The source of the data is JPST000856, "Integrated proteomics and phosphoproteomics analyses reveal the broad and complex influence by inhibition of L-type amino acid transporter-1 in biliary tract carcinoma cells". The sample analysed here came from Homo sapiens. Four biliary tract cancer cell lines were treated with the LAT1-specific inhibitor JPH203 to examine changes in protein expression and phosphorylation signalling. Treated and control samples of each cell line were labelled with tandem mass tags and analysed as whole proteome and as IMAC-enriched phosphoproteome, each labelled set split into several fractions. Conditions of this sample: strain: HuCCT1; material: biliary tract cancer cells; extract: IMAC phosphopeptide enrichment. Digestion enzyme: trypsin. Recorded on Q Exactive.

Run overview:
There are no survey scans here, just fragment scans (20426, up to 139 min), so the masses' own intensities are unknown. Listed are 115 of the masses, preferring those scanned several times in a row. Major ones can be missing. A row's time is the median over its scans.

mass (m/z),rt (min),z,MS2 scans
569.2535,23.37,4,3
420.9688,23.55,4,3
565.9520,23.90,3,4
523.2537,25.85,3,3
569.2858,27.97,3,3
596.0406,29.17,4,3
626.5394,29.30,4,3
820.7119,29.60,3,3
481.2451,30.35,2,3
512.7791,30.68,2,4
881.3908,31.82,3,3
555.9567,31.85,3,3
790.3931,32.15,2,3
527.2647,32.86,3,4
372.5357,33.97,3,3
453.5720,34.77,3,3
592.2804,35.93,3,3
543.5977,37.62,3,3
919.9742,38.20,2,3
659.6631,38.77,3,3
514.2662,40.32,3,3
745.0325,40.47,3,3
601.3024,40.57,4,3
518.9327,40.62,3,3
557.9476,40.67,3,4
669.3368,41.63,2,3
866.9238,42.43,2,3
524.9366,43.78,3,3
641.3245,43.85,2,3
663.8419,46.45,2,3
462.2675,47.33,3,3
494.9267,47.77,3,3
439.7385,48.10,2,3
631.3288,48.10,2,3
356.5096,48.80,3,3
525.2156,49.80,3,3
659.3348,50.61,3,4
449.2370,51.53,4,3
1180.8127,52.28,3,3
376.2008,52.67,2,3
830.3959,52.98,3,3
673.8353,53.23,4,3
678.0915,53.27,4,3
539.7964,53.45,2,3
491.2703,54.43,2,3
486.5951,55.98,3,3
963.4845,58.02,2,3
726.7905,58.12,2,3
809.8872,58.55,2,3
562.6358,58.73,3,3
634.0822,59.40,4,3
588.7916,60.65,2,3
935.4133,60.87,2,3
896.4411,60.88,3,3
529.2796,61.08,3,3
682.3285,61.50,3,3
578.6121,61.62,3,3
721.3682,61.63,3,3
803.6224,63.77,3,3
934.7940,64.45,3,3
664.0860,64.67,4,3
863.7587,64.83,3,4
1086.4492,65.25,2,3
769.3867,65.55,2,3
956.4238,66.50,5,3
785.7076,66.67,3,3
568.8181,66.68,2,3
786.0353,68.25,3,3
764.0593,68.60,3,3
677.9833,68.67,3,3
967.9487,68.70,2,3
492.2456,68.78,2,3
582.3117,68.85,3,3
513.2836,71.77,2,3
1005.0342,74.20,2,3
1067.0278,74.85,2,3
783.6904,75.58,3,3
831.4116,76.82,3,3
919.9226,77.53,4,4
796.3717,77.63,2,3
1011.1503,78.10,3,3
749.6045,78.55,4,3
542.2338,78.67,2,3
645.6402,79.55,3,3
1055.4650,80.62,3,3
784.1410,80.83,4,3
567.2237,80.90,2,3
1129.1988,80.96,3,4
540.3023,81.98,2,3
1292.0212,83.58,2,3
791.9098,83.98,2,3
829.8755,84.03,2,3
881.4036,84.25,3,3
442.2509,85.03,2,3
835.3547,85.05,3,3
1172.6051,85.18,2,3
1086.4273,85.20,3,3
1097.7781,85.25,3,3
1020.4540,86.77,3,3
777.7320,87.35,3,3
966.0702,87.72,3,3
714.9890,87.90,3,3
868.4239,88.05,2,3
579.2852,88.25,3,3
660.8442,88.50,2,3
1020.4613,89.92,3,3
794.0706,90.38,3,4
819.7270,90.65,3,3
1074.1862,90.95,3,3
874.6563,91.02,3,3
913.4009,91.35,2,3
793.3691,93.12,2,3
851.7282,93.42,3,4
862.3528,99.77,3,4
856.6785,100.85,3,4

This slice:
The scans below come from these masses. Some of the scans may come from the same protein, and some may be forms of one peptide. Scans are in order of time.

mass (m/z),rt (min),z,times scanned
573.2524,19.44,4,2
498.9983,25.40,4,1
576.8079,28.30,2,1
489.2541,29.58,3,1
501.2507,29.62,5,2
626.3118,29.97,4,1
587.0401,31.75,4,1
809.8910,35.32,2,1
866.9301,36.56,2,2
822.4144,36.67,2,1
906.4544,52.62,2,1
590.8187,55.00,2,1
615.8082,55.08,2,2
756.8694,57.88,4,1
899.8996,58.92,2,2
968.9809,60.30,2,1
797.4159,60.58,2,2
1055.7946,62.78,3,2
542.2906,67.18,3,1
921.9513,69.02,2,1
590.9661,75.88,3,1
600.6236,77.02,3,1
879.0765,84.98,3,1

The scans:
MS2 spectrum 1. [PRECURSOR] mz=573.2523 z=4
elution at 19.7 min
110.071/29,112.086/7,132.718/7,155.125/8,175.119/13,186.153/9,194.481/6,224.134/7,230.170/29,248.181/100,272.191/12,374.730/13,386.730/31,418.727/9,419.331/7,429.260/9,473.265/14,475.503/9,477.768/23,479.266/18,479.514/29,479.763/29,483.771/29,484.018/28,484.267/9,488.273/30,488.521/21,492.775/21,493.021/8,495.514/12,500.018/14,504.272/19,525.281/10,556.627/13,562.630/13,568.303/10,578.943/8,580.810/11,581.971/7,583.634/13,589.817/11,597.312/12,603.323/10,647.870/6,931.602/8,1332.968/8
Leading candidate: none found

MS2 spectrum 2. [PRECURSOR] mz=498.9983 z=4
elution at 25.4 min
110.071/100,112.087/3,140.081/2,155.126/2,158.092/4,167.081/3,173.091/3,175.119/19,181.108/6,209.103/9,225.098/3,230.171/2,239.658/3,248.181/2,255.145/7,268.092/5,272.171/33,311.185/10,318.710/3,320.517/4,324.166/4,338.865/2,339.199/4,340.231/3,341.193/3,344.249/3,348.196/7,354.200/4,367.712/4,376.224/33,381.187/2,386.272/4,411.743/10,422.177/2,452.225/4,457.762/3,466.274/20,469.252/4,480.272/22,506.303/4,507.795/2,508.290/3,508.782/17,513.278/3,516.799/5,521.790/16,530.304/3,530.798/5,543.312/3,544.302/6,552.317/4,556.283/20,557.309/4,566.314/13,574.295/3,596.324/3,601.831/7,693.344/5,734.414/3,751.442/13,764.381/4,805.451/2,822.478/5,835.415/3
Leading candidate: (+229.16)-RHLDAHTAAHSQS(+79.97)PR
Posterior probability: 0.95
Alternative assignments: none in contention
From: Isoform 8 of SUN domain-containing protein 1 (SUN1, O94901-9)
Assignments:
175.119 y1 +R
272.171 y2 +P
386.272 b1 +(+229.16)-R
318.710 b3++ +HL
751.442 b4 +D
376.224 b4++
822.478 b5 +A
411.743 b5++
480.272 b6++ +H
320.517 b6+++
530.798 b7++ +T
354.200 b7+++
566.314 b8++ +A
601.831 b9++ +A
158.092 y1-NH3
255.145 y2-NH3
341.193 y3-H3PO4
469.252 y4-H3PO4
556.283 y5-H3PO4
693.344 y6-H3PO4
764.381 y7-H3PO4
835.415 y8-H3PO4
506.303 b2-NH3
734.414 b4-NH3
367.712 b4-NH3++
805.451 b5-NH3
521.790 b7-H2O++
557.309 b8-H2O++
173.091 int TA
181.108 int AH-CO
209.103 int AH
225.098 int HS
381.187 int AHTA
110.071 imm(H)
112.087 imm(R-NH3)
230.171 whole tag

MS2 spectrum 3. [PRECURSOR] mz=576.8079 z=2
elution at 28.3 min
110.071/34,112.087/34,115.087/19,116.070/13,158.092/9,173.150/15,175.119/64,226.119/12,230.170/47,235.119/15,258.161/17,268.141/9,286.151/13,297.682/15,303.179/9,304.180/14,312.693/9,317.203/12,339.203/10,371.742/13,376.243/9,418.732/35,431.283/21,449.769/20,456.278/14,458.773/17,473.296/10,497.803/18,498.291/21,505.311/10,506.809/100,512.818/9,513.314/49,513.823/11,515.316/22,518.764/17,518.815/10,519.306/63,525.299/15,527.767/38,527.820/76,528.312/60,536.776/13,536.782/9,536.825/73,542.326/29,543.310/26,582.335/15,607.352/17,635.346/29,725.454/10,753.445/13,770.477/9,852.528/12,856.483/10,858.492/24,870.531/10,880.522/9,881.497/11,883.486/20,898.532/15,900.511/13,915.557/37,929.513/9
Leading candidate: (+229.16)-SRS(+79.97)PIQR
Posterior probability: 0.85
Alternative assignments: (+229.16)-SRS(+79.97)PLQR (0.10)
The I/L forms fit the peaks equally well.
From: E3 ubiquitin-protein ligase RNF6 (RNF6, Q9Y252) (or a close relative)
Assignments (top candidate):
175.119 y1 +R
303.179 y2 +Q
513.314 y4 +PI
317.203 b1 +(+229.16)-S
158.092 y1-NH3
286.151 y2-NH3
582.335 y5-H3PO4
456.278 b2-NH3
542.326 b3-H3PO4
880.522 b6-H3PO4
527.820 precursor-H3PO4++
339.203 int PIQ
112.087 imm(R-NH3)
230.170 whole tag

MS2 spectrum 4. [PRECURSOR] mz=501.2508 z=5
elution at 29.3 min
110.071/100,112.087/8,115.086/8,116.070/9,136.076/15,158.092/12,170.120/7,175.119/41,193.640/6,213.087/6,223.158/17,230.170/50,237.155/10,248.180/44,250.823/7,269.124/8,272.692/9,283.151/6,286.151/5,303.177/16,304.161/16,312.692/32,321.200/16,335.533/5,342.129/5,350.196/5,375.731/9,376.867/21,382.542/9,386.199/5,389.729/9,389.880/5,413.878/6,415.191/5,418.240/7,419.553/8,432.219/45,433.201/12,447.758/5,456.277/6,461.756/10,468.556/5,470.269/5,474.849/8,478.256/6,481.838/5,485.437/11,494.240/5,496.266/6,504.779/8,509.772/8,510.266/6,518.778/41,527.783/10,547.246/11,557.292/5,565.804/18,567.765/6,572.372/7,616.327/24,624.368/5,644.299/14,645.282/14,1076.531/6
Leading candidate: (+229.16)-RSVS(+79.97)HGSNHTQK(+229.16)PDEQR via the M+1 peak
Posterior probability: 0.95
Alternative assignments: none in contention
From: Protein PRRC2C (PRRC2C, Q9Y520)
Assignments:
175.119 y1 +R
303.177 y2 +Q
432.219 y3 +E
547.246 y4 +D
644.299 y5 +P
193.640 b1++ +(+229.16)-R
237.155 b2++ +S
572.372 b3 +V
567.765 b8++
158.092 y1-NH3
286.151 y2-NH3
415.191 y3-NH3
456.277 b2-NH3
321.200 b4-H3PO4++
389.729 b5-H3PO4++
418.240 b6-H3PO4++
461.756 b7-H3PO4++
518.778 b8-H3PO4++
213.087 int PD
342.129 int PDE
110.071 imm(H)
112.087 imm(R-NH3)
230.170 whole tag

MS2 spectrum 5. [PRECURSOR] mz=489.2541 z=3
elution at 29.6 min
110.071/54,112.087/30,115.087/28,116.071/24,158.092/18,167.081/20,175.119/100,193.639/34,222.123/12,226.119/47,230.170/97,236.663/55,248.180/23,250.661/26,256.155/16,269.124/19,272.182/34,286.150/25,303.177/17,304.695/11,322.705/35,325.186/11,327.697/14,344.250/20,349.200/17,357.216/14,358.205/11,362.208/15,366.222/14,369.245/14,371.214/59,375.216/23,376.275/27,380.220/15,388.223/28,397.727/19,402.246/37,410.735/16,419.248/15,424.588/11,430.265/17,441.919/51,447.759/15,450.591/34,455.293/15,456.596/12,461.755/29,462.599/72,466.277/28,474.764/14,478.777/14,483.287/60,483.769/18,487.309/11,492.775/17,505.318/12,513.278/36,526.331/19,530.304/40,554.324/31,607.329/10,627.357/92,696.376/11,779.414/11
Leading candidate: (+229.16)-RNATS(+79.97)PQVQR
Posterior probability: 0.55
Alternative assignments: (+229.16)-RNAT(+79.97)SPQVQR (0.45)
These differ only in where the modification sits.
From: Serine/threonine-protein kinase 3 (STK3, Q13188)
Assignments (top candidate):
175.119 y1 +R
303.177 y2 +Q
402.246 y3 +V
530.304 y4 +Q
627.357 y5 +P
193.639 b1++ +(+229.16)-R
250.661 b2++ +N
158.092 y1-NH3
286.150 y2-NH3
513.278 y4-NH3
696.376 y6-H3PO4
483.287 b2-NH3
554.324 b3-NH3
327.697 b4-H2O++
371.214 b5-H3PO4++
483.769 b7-H3PO4++
456.596 precursor-H3PO4+++
325.186 int PQV
112.087 imm(R-NH3)
230.170 whole tag

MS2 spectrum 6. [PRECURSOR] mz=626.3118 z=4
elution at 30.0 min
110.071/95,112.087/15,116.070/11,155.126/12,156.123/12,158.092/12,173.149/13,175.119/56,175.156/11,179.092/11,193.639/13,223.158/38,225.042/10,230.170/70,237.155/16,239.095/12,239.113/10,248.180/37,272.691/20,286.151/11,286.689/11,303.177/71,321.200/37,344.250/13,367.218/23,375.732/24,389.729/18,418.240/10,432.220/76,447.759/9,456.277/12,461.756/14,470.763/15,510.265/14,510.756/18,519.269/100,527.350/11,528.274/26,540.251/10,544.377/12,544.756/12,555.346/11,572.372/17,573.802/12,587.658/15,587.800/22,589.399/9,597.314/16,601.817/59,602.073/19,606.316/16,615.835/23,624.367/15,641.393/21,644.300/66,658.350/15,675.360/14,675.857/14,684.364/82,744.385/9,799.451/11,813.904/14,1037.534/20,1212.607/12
Leading candidate: (+229.16)-RSVS(+79.97)HGSNHTQK(+229.16)PDEQR via the M+1 peak
Posterior probability: 0.65
Alternative assignments: (+229.16)-RSVSHGS(+79.97)N(+0.98)HTQK(+229.16)PDEQR (0.30)
From: Protein PRRC2C (PRRC2C, Q9Y520)
Assignments (top candidate):
175.119 y1 +R
303.177 y2 +Q
432.220 y3 +E
644.300 y5 +PD
615.835 y8++ +TQK(+229.16)
684.364 y9++ +H
193.639 b1++ +(+229.16)-R
237.155 b2++ +S
572.372 b3 +V
286.689 b3++
158.092 y1-NH3
286.151 y2-NH3
675.360 y9-H2O++
675.857 y9-NH3++
456.277 b2-NH3
555.346 b3-NH3
641.393 b4-H3PO4
321.200 b4-H3PO4++
389.729 b5-H3PO4++
418.240 b6-H3PO4++
461.756 b7-H3PO4++
544.377 a3
239.113 int HT
110.071 imm(H)
112.087 imm(R-NH3)
230.170 whole tag

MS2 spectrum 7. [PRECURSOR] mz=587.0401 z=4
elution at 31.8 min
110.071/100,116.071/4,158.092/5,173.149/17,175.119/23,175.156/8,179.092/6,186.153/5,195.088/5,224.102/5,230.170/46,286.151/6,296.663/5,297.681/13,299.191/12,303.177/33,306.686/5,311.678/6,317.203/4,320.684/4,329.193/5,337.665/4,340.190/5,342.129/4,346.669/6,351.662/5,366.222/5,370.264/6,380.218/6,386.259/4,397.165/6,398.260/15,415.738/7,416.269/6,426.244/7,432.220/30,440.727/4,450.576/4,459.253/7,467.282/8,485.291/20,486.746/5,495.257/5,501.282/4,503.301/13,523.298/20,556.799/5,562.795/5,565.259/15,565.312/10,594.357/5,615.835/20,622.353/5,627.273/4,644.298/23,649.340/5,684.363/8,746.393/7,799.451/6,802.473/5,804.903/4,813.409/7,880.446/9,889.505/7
Leading candidate: (+229.16)-S(+79.97)VSHGSNHTQK(+229.16)PDEQR
Posterior probability: 0.60
Alternative assignments: (+229.16)-SVS(+79.97)HGSNHTQK(+229.16)PDEQR (0.30); (+229.16)-SVSHGS(+79.97)NHTQK(+229.16)PDEQR (0.05)
These differ only in where the modification sits.
From: Protein PRRC2C (PRRC2C, Q9Y520)
Assignments (top candidate):
175.119 y1 +R
303.177 y2 +Q
432.220 y3 +E
644.298 y5 +PD
501.282 y6++ +K(+229.16)
565.312 y7++ +Q
615.835 y8++ +T
684.363 y9++ +H
813.409 y12++ +GSN
397.165 b1 +(+229.16)-S(+79.97)
158.092 y1-NH3
286.151 y2-NH3
627.273 y5-NH3
556.799 y7-NH3++
804.903 y12-NH3++
398.260 b2-H3PO4
485.291 b3-H3PO4
565.259 b3-H2O
622.353 b4-H3PO4
311.678 b4-H3PO4++
351.662 b4-H2O++
340.190 b5-H3PO4++
880.446 b7-H3PO4
440.727 b7-H3PO4++
195.088 int HG
342.129 int PDE
110.071 imm(H)
230.170 whole tag

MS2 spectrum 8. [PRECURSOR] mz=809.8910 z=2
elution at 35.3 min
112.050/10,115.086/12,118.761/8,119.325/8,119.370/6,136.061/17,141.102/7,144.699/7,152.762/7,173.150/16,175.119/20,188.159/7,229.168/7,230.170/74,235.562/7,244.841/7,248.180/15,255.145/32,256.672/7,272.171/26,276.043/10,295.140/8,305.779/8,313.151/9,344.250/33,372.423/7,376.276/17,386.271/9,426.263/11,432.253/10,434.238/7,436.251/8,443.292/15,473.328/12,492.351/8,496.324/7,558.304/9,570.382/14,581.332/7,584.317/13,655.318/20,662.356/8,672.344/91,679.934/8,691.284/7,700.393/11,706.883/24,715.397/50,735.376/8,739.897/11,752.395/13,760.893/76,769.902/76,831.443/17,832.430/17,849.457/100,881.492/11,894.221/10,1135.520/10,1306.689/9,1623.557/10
Leading candidate: (+229.16)-RGC(+57.02)S(+79.97)PPAPAGSPR
Posterior probability: 0.99
Alternative assignments: none in contention
From: Protein FAM117A (FAM117A, Q9C073)
Assignments:
175.119 y1 +R
272.171 y2 +P
584.317 y6
849.457 y9 +PPA
386.271 b1 +(+229.16)-R
443.292 b2 +G
255.145 y2-NH3
735.376 y8-NH3
831.443 y9-H2O
832.430 y9-NH3
1135.520 y12-H3PO4
426.263 b2-NH3
672.344 b4-H3PO4
760.893 precursor-H3PO4++
313.151 int PAGS
434.238 int PPAPA
230.170 whole tag

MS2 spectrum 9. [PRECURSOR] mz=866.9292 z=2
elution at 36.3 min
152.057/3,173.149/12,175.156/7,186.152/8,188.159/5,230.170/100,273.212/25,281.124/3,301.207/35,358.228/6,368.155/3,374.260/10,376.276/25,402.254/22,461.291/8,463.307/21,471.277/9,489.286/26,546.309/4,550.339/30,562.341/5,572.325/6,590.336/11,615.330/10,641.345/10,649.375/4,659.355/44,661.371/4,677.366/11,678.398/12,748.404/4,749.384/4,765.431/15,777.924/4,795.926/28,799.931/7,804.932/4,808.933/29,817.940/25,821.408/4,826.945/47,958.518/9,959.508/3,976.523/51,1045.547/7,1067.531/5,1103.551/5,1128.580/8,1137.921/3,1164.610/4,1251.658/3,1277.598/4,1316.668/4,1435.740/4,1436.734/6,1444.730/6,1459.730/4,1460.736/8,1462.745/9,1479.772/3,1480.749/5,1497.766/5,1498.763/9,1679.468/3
Leading candidate: (+229.16)-ATSTS(+79.97)PNSQSSK(+229.16)
Posterior probability: 0.99
Alternative assignments: none in contention
From: Protein PRRC2C (PRRC2C, Q9Y520)
Assignments:
376.276 y1 +K(+229.16)
463.307 y2 +S
550.339 y3 +S
678.398 y4 +Q
765.431 y5 +S
976.523 y7 +PN
301.207 b1 +(+229.16)-A
402.254 b2 +T
489.286 b3 +S
590.336 b4 +T
661.371 y4-NH3
748.404 y5-NH3
958.518 y7-H2O
959.508 y7-NH3
1045.547 y8-H3PO4
471.277 b3-H2O
572.325 b4-H2O
659.355 b5-H3PO4
273.212 a1
374.260 a2
461.291 a3
562.341 a4
817.940 precursor-H3PO4++
230.170 whole tag

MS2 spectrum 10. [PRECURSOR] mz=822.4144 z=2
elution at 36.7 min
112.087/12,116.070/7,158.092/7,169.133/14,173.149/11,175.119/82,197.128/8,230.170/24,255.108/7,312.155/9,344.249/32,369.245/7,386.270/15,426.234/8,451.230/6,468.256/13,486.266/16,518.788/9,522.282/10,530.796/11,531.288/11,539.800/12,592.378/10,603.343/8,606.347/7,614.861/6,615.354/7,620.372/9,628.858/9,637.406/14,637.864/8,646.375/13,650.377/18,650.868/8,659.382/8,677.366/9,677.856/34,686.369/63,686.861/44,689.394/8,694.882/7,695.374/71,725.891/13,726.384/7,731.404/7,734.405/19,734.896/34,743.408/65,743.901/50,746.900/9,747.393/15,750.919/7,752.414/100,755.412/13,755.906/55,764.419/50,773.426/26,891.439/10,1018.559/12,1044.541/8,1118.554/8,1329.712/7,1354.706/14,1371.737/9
Leading candidate: (+229.16)-RSFSS(+79.97)QRPVDR
Posterior probability: 0.60
Alternative assignments: (+229.16)-RSFS(+79.97)SQRPVDR (0.35)
These differ only in where the modification sits.
From: Protein PRRC2C (PRRC2C, Q9Y520)
Assignments (top candidate):
175.119 y1 +R
486.266 y4 +PVD
386.270 b1 +(+229.16)-R
620.372 b3 +SF
158.092 y1-NH3
468.256 y4-H2O
752.414 y6-H2O
603.343 b3-NH3
689.394 b4-H2O
530.796 b7-H3PO4++
628.858 b9-H3PO4++
1371.737 b10-H3PO4
686.369 b10-H3PO4++
592.378 a3
773.426 precursor-H3PO4++
312.155 int PVD
112.087 imm(R-NH3)
230.170 whole tag

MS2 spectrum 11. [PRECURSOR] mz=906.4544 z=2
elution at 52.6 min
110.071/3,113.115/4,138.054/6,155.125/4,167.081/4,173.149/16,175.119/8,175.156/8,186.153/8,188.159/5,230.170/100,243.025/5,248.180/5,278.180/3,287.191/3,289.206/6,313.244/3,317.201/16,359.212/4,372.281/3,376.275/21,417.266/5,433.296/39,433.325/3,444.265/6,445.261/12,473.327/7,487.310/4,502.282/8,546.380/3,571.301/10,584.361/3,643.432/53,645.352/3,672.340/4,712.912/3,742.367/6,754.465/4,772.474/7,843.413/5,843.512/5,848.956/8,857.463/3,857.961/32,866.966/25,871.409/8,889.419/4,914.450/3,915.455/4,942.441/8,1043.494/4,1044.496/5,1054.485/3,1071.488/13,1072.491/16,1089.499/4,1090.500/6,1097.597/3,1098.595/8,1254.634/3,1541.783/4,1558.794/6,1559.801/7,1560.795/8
Leading candidate: (+229.16)-SQGS(+79.97)GNEAEPLGK(+229.16)
Posterior probability: 0.99
Alternative assignments: none in contention
From: SPATS2-like protein (SPATS2L, Q9NUQ6)
Assignments:
376.275 y1 +K(+229.16)
433.296 y2 +G
546.380 y3 +L
643.432 y4 +P
772.474 y5 +E
843.512 y6 +A
317.201 b1 +(+229.16)-S
445.261 b2 +Q
502.282 b3 +G
754.465 y5-H2O
571.301 b4-H3PO4
742.367 b6-H3PO4
871.409 b7-H3PO4
942.441 b8-H3PO4
1071.488 b9-H3PO4
289.206 a1
417.266 a2
857.463 precursor-H3PO4++
230.170 whole tag
1072.491 b9-H3PO4 iso1

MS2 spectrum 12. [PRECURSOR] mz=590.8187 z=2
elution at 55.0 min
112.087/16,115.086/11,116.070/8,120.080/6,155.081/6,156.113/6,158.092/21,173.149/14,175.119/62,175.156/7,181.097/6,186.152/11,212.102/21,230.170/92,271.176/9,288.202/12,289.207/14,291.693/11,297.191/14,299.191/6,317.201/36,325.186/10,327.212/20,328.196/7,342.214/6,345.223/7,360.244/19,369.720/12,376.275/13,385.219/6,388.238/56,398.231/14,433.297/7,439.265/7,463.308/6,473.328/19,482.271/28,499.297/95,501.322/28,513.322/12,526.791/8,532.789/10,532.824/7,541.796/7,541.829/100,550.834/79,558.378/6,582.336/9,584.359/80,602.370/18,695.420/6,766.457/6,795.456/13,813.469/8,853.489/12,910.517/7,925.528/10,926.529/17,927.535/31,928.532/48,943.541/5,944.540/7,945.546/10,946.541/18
Leading candidate: (+229.16)-SAIT(+79.97)PGGLR
Posterior probability: 0.99
Alternative assignments: none in contention
From: Serine hydroxymethyltransferase, mitochondrial (SHMT2, P34897)
Assignments:
175.119 y1 +R
288.202 y2 +L
345.223 y3 +G
499.297 y5 +PG
317.201 b1 +(+229.16)-S
388.238 b2 +A
501.322 b3 +I
158.092 y1-NH3
271.176 y2-NH3
327.212 y3-H2O
328.196 y3-NH3
385.219 y4-NH3
482.271 y5-NH3
582.336 y6-H3PO4
695.420 y7-H3PO4
766.457 y8-H3PO4
584.359 b4-H3PO4
795.456 b7-H3PO4
289.207 a1
360.244 a2
473.328 a3
541.829 precursor-H3PO4++
155.081 int PG
212.102 int PGG
325.186 int PGGL
112.087 imm(R-NH3)
230.170 whole tag

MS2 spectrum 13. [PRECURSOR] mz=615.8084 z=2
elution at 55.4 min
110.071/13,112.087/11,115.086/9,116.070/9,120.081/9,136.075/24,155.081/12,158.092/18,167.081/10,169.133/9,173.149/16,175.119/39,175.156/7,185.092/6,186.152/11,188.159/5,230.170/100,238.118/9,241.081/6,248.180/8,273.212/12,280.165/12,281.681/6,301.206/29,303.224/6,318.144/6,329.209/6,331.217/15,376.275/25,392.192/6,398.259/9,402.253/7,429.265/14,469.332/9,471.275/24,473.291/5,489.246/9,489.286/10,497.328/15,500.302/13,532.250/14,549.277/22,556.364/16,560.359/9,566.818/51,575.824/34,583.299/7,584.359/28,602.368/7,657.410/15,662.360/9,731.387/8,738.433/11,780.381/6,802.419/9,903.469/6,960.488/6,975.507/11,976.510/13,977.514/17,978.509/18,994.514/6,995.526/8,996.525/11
Leading candidate: (+229.16)-TAS(+79.97)LPGYGR
Posterior probability: 0.99
Alternative assignments: none in contention
From: Actin-binding LIM protein 1 (ABLIM1, O14639)
Assignments:
175.119 y1 +R
549.277 y5
662.360 y6 +L
331.217 b1 +(+229.16)-T
402.253 b2 +A
158.092 y1-NH3
532.250 y5-NH3
731.387 y7-H3PO4
802.419 y8-H3PO4
471.275 b3-H3PO4
584.359 b4-H3PO4
738.433 b6-H3PO4
303.224 a1
566.818 precursor-H3PO4++
318.144 int PGY
112.087 imm(R-NH3)
136.075 imm(Y)
230.170 whole tag

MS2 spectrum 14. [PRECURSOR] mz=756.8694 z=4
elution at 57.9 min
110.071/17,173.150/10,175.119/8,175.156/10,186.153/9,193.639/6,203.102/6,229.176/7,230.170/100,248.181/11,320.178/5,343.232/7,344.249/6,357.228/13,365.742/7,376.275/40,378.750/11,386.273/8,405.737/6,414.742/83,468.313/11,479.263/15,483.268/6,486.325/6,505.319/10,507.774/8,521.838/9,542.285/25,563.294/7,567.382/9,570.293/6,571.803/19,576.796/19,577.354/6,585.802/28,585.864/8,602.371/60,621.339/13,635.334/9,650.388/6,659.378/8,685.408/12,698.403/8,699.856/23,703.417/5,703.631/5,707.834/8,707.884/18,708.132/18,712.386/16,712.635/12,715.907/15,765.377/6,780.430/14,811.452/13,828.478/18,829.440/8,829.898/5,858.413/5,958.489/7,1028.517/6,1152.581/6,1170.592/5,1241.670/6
Leading candidate: (+229.16)-RVVEDEGS(+79.97)SVEMEQK(+229.16)T(+79.97)PEK(+229.16)
Posterior probability: 0.90
Alternative assignments: (+229.16)-RVVEDEGSS(+79.97)VEMEQK(+229.16)T(+79.97)PEK(+229.16) (0.10)
These differ only in where the modification sits.
From: Coiled-coil domain-containing protein 82 (CCDC82, Q8N4S0)
Assignments (top candidate):
376.275 y1 +K(+229.16)
505.319 y2 +E
602.371 y3 +P
386.273 b1 +(+229.16)-R
193.639 b1++
357.228 b4++ +VVE
828.478 b5 +D
414.742 b5++
479.263 b6++ +E
507.774 b7++ +G
685.408 y4-H3PO4
765.377 y4-H2O
521.838 y5-H3PO4++
585.864 y6-H3PO4++
650.388 y7-H3PO4++
715.907 y8-H3PO4++
780.430 y9-H3PO4++
468.313 b2-NH3
567.382 b3-NH3
811.452 b5-NH3
405.737 b5-H2O++
542.285 b8-H3PO4++
1170.592 b9-H3PO4
585.802 b9-H3PO4++
635.334 b10-H3PO4++
699.856 b11-H3PO4++
829.898 b13-H3PO4++
486.325 int QK(+229.16)
230.170 whole tag

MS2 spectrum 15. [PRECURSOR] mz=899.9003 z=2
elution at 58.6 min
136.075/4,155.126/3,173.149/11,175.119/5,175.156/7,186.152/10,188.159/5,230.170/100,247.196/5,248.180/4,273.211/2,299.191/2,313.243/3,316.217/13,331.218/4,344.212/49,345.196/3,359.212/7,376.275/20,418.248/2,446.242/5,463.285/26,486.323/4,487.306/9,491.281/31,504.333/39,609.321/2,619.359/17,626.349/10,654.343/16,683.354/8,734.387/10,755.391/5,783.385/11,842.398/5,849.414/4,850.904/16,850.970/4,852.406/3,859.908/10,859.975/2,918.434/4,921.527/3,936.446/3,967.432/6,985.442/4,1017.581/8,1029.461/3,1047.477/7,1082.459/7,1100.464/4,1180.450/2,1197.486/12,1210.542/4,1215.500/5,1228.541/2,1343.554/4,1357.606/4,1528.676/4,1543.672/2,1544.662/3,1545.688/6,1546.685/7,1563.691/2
Leading candidate: (+229.16)-NFYES(+79.97)DDDQK(+229.16)
Posterior probability: 0.99
Alternative assignments: none in contention
From: AP-3 complex subunit beta-1 (AP3B1, O00203)
Assignments:
376.275 y1 +K(+229.16)
504.333 y2 +Q
619.359 y3 +D
734.387 y4 +D
849.414 y5 +D
344.212 b1 +(+229.16)-N
491.281 b2 +F
654.343 b3 +Y
783.385 b4 +E
486.323 y2-H2O
487.306 y2-NH3
918.434 y6-H3PO4
1047.477 y7-H3PO4
1210.542 y8-H3PO4
1357.606 y9-H3PO4
852.406 b5-H3PO4
967.432 b6-H3PO4
1082.459 b7-H3PO4
1197.486 b8-H3PO4
316.217 a1
463.285 a2
626.349 a3
755.391 a4
850.904 precursor-H3PO4++
136.075 imm(Y)
230.170 whole tag

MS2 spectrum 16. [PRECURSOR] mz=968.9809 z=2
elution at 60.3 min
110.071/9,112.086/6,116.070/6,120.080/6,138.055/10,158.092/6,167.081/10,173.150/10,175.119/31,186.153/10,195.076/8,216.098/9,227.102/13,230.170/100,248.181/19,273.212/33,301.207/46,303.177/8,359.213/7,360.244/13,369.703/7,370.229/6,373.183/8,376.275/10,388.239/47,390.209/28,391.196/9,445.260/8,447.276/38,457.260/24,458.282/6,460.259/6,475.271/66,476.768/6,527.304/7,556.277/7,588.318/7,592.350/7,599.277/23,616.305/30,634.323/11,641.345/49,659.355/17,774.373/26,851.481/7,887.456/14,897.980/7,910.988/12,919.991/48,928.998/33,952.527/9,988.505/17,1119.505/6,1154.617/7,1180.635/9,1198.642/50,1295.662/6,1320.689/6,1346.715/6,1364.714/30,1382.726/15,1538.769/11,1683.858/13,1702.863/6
Leading candidate: (+229.16)-ASSPS(+79.97)PLTIGTPESQR
Posterior probability: 0.95
Alternative assignments: none in contention
From: mRNA-decapping enzyme 1A (DCP1A, Q9NPI6)
Assignments:
175.119 y1 +R
303.177 y2 +Q
390.209 y3 +S
616.305 y5 +PE
774.373 y7 +GT
887.456 y8 +I
988.505 y9 +T
1198.642 y11 +PL
301.207 b1 +(+229.16)-A
388.239 b2 +S
475.271 b3 +S
158.092 y1-NH3
373.183 y3-NH3
599.277 y5-NH3
1180.635 y11-H2O
1364.714 y13-H3PO4
1538.769 y15-H3PO4
370.229 b2-H2O
457.260 b3-H2O
641.345 b5-H3PO4
851.481 b7-H3PO4
952.527 b8-H3PO4
273.212 a1
360.244 a2
447.276 a3
919.991 precursor-H3PO4++
216.098 int SQ
227.102 int PE
112.086 imm(R-NH3)
230.170 whole tag

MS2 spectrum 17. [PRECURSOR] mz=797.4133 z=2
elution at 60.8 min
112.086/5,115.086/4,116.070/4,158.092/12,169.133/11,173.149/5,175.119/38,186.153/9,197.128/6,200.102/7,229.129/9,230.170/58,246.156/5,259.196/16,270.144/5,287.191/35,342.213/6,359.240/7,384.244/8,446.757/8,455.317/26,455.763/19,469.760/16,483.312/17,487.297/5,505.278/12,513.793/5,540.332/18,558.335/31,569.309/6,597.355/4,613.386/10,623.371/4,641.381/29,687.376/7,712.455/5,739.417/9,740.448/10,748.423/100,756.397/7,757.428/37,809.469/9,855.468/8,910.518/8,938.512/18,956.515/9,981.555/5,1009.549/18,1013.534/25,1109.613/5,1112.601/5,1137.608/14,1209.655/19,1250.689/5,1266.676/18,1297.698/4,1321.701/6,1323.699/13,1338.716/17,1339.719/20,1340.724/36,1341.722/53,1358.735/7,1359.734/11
Leading candidate: (+229.16)-GPVGTVS(+79.97)EAQLAR
Posterior probability: 0.99
Alternative assignments: none in contention
From: Myoferlin (MYOF, Q9NZM1)
Assignments:
175.119 y1 +R
246.156 y2 +A
359.240 y3 +L
487.297 y4 +Q
558.335 y5 +A
687.376 y6 +E
287.191 b1 +(+229.16)-G
384.244 b2 +P
483.312 b3 +V
540.332 b4 +G
641.381 b5 +T
740.448 b6 +V
158.092 y1-NH3
229.129 y2-NH3
342.213 y3-NH3
756.397 y7-H3PO4
855.468 y8-H3PO4
956.515 y9-H3PO4
1013.534 y10-H3PO4
1112.601 y11-H3PO4
1209.655 y12-H3PO4
623.371 b5-H2O
809.469 b7-H3PO4
938.512 b8-H3PO4
1009.549 b9-H3PO4
1137.608 b10-H3PO4
1250.689 b11-H3PO4
259.196 a1
455.317 a3
613.386 a5
712.455 a6
748.423 precursor-H3PO4++
169.133 int PV-CO
197.128 int PV
200.102 int AQ
112.086 imm(R-NH3)
230.170 whole tag

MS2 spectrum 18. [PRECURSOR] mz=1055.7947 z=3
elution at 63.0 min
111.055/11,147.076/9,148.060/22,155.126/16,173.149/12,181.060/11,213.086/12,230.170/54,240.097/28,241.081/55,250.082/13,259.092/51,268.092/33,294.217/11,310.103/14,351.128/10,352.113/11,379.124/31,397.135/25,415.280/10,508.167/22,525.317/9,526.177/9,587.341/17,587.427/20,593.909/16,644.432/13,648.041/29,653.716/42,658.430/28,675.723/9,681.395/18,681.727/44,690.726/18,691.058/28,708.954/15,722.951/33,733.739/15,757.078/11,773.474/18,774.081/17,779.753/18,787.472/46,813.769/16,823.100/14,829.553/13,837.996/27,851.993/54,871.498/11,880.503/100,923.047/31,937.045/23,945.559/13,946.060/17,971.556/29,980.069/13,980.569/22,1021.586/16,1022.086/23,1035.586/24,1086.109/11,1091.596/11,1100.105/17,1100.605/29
Leading candidate: unknown

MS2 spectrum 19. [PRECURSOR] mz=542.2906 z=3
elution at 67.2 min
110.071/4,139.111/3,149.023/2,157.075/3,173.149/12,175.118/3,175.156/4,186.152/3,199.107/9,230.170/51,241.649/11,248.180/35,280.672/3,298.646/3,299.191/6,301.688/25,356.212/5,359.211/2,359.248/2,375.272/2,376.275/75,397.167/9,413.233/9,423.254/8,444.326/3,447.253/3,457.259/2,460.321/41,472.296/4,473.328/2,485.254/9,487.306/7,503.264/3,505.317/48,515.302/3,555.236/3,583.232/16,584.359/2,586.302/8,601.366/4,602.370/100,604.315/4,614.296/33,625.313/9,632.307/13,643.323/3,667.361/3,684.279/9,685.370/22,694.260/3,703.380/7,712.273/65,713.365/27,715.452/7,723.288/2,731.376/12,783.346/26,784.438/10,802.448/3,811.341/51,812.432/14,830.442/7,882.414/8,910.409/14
Leading candidate: (+229.16)-LET(+79.97)QELEPK(+229.16)
Posterior probability: 0.95
Alternative assignments: none in contention
From: Tubulin polyglutamylase TTLL5 (TTLL5, Q6EMB2)
Assignments:
376.275 y1 +K(+229.16)
473.328 y2 +P
602.370 y3 +E
301.688 y3++
715.452 y4 +L
472.296 b2 +(+229.16)-LE
910.409 b5 +T(+79.97)QE
359.248 y1-NH3
584.359 y3-H2O
812.432 b5-H3PO4
625.313 a3
882.414 a5
230.170 whole tag

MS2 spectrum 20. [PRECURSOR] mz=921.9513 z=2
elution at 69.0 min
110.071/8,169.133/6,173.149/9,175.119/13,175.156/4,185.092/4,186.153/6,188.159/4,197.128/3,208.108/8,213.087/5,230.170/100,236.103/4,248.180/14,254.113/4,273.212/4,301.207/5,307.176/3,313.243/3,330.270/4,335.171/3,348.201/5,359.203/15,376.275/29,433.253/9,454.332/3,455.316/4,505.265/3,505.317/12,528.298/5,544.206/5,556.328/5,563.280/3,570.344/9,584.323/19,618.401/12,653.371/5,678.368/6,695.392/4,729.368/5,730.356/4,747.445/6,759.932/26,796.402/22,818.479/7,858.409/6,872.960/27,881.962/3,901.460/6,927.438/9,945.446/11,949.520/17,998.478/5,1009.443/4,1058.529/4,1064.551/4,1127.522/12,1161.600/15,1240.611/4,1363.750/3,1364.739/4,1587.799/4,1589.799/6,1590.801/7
Leading candidate: (+42.01)-S(+79.97)DK(+229.16)PDMAEIEK(+229.16)
Posterior probability: 0.99
Alternative assignments: none in contention
From: Thymosin beta-4 (TMSB4X, P62328)
Assignments:
376.275 y1 +K(+229.16)
505.317 y2 +E
618.401 y3 +I
747.445 y4 +E
818.479 y5 +A
949.520 y6 +M
1064.551 y7 +D
1161.600 y8 +P
759.932 y9++ +K(+229.16)
584.323 b3-H3PO4
796.402 b5-H3PO4
927.438 b6-H3PO4
998.478 b7-H3PO4
1127.522 b8-H3PO4
1240.611 b9-H3PO4
872.960 precursor-H3PO4++
544.206 int PDMAE
570.344 int DK(+229.16)P
230.170 whole tag

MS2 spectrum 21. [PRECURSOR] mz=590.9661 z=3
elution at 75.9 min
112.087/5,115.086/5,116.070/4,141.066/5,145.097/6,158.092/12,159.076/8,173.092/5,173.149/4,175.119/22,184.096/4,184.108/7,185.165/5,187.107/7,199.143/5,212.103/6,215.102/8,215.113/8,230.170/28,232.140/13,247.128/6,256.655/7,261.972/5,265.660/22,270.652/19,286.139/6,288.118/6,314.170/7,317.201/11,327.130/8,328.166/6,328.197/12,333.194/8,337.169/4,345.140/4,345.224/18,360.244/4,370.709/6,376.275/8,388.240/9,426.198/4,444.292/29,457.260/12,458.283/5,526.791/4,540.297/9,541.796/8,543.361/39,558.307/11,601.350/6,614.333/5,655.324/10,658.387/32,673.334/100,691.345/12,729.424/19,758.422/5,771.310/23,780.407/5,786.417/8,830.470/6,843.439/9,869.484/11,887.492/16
Leading candidate: (+229.16)-SAS(+79.97)TDLGTADVVLGR
Posterior probability: 0.85
Alternative assignments: (+229.16)-SAST(+79.97)DLGTADVVLGR (0.10)
These differ only in where the modification sits.
From: R3H domain-containing protein 2 (R3HDM2, Q9Y2K5)
Assignments (top candidate):
175.119 y1 +R
232.140 y2 +G
345.224 y3 +L
444.292 y4 +V
543.361 y5 +V
658.387 y6 +D
729.424 y7 +A
830.470 y8 +T
887.492 y9 +G
558.307 y11++ +DL
317.201 b1 +(+229.16)-S
388.240 b2 +A
771.310 b5 +S(+79.97)TD
158.092 y1-NH3
215.113 y2-NH3
328.197 y3-NH3
869.484 y9-H2O
457.260 b3-H3PO4
673.334 b5-H3PO4
786.417 b6-H3PO4
843.439 b7-H3PO4
360.244 a2
141.066 int GT-H2O
145.097 int TA-CO
159.076 int GT
173.092 int TA
187.107 int DV-CO
199.143 int VV
215.102 int DV
286.139 int DLG
288.118 int TAD
314.170 int DVV
345.140 int GTAD
112.087 imm(R-NH3)
230.170 whole tag

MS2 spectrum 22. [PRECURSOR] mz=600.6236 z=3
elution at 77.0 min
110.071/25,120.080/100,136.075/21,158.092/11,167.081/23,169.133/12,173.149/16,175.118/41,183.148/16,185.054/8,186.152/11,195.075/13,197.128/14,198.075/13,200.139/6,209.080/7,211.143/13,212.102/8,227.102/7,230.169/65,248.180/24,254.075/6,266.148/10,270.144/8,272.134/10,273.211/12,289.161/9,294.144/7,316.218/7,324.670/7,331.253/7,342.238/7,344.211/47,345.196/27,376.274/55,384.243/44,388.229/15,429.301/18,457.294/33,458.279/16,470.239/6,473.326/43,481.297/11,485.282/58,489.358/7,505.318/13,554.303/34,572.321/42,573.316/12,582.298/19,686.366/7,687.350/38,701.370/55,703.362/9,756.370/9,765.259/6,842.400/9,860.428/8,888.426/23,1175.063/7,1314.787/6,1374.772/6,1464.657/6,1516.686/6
Leading candidate: no peptide assigned

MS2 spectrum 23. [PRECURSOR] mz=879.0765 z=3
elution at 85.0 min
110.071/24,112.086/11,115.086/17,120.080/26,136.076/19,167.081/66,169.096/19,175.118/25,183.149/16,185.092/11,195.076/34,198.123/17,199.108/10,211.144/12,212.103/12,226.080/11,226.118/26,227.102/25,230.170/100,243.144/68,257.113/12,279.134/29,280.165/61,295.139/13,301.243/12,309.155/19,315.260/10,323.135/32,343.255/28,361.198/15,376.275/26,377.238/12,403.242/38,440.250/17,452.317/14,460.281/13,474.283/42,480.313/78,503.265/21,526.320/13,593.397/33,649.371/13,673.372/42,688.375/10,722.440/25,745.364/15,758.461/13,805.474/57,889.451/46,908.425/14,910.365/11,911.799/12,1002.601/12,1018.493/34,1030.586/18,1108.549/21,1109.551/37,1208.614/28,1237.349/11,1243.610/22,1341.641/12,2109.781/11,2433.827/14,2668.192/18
Leading candidate: (+229.16)-LHLET(+79.97)PQPS(+79.97)PQEGGSVDIWR
Posterior probability: 0.99
Alternative assignments: none in contention
From: Cdc42 effector protein 2 (CDC42EP2, O14613)
Assignments:
175.118 y1 +R
361.198 y2 +W
474.283 y3 +I
688.375 y5 +VD
889.451 y8 +GGS
1018.493 y9 +E
1243.610 y11 +PQ
343.255 b1 +(+229.16)-L
480.313 b2 +H
593.397 b3 +L
722.440 b4 +E
805.474 b5-H3PO4
403.242 b5-H3PO4++
1030.586 b7-H3PO4
315.260 a1
452.317 a2
110.071 imm(H)
112.086 imm(R-NH3)
230.170 whole tag

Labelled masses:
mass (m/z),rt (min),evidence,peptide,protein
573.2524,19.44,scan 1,unknown,-
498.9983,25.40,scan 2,(+229.16)-RHLDAHTAAHSQS(+79.97)PR,SUN1
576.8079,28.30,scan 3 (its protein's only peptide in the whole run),(+229.16)-SRS(+79.97)PIQR,RNF6 (or a close relative) (rests on one peptide)
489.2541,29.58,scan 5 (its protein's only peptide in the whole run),(+229.16)-RNATS(+79.97)PQVQR (site uncertain),STK3 (rests on one peptide)
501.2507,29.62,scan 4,(+229.16)-RSVS(+79.97)HGSNHTQK(+229.16)PDEQR via the M+1 peak,PRRC2C
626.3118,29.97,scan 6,(+229.16)-RSVS(+79.97)HGSNHTQK(+229.16)PDEQR via the M+1 peak (modification uncertain),PRRC2C
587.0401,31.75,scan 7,(+229.16)-S(+79.97)VSHGSNHTQK(+229.16)PDEQR (site uncertain),PRRC2C
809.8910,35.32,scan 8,(+229.16)-RGC(+57.02)S(+79.97)PPAPAGSPR,FAM117A
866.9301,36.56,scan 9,(+229.16)-ATSTS(+79.97)PNSQSSK(+229.16),PRRC2C
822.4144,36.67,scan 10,(+229.16)-RSFSS(+79.97)QRPVDR (site uncertain),PRRC2C
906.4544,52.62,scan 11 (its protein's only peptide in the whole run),(+229.16)-SQGS(+79.97)GNEAEPLGK(+229.16),SPATS2L (rests on one peptide)
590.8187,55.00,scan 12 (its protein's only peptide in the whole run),(+229.16)-SAIT(+79.97)PGGLR,SHMT2 (rests on one peptide)
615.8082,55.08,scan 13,(+229.16)-TAS(+79.97)LPGYGR,ABLIM1
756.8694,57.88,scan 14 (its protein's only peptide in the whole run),(+229.16)-RVVEDEGS(+79.97)SVEMEQK(+229.16)T(+79.97)PEK(+229.16) (site uncertain),CCDC82 (rests on one peptide)
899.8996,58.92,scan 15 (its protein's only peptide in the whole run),(+229.16)-NFYES(+79.97)DDDQK(+229.16),AP3B1 (rests on one peptide)
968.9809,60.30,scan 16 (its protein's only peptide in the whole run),(+229.16)-ASSPS(+79.97)PLTIGTPESQR,DCP1A (rests on one peptide)
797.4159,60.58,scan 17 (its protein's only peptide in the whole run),(+229.16)-GPVGTVS(+79.97)EAQLAR,MYOF (rests on one peptide)
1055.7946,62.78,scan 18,unknown,-
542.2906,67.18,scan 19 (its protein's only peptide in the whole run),(+229.16)-LET(+79.97)QELEPK(+229.16),TTLL5 (rests on one peptide)
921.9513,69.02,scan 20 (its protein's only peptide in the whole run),(+42.01)-S(+79.97)DK(+229.16)PDMAEIEK(+229.16),TMSB4X (rests on one peptide)
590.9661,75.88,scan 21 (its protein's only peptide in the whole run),(+229.16)-SAS(+79.97)TDLGTADVVLGR (site uncertain),R3HDM2 (rests on one peptide)
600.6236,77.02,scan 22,unknown,-
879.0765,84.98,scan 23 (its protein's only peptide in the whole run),(+229.16)-LHLET(+79.97)PQPS(+79.97)PQEGGSVDIWR,CDC42EP2 (rests on one peptide)

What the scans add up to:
- Scans 4, 6, 7, 9 and 10: 4 peptides of Protein PRRC2C (PRRC2C, Q9Y520). These scans cover residues 923-939, 1541-1551 and 2690-2701 of its 2896 residues.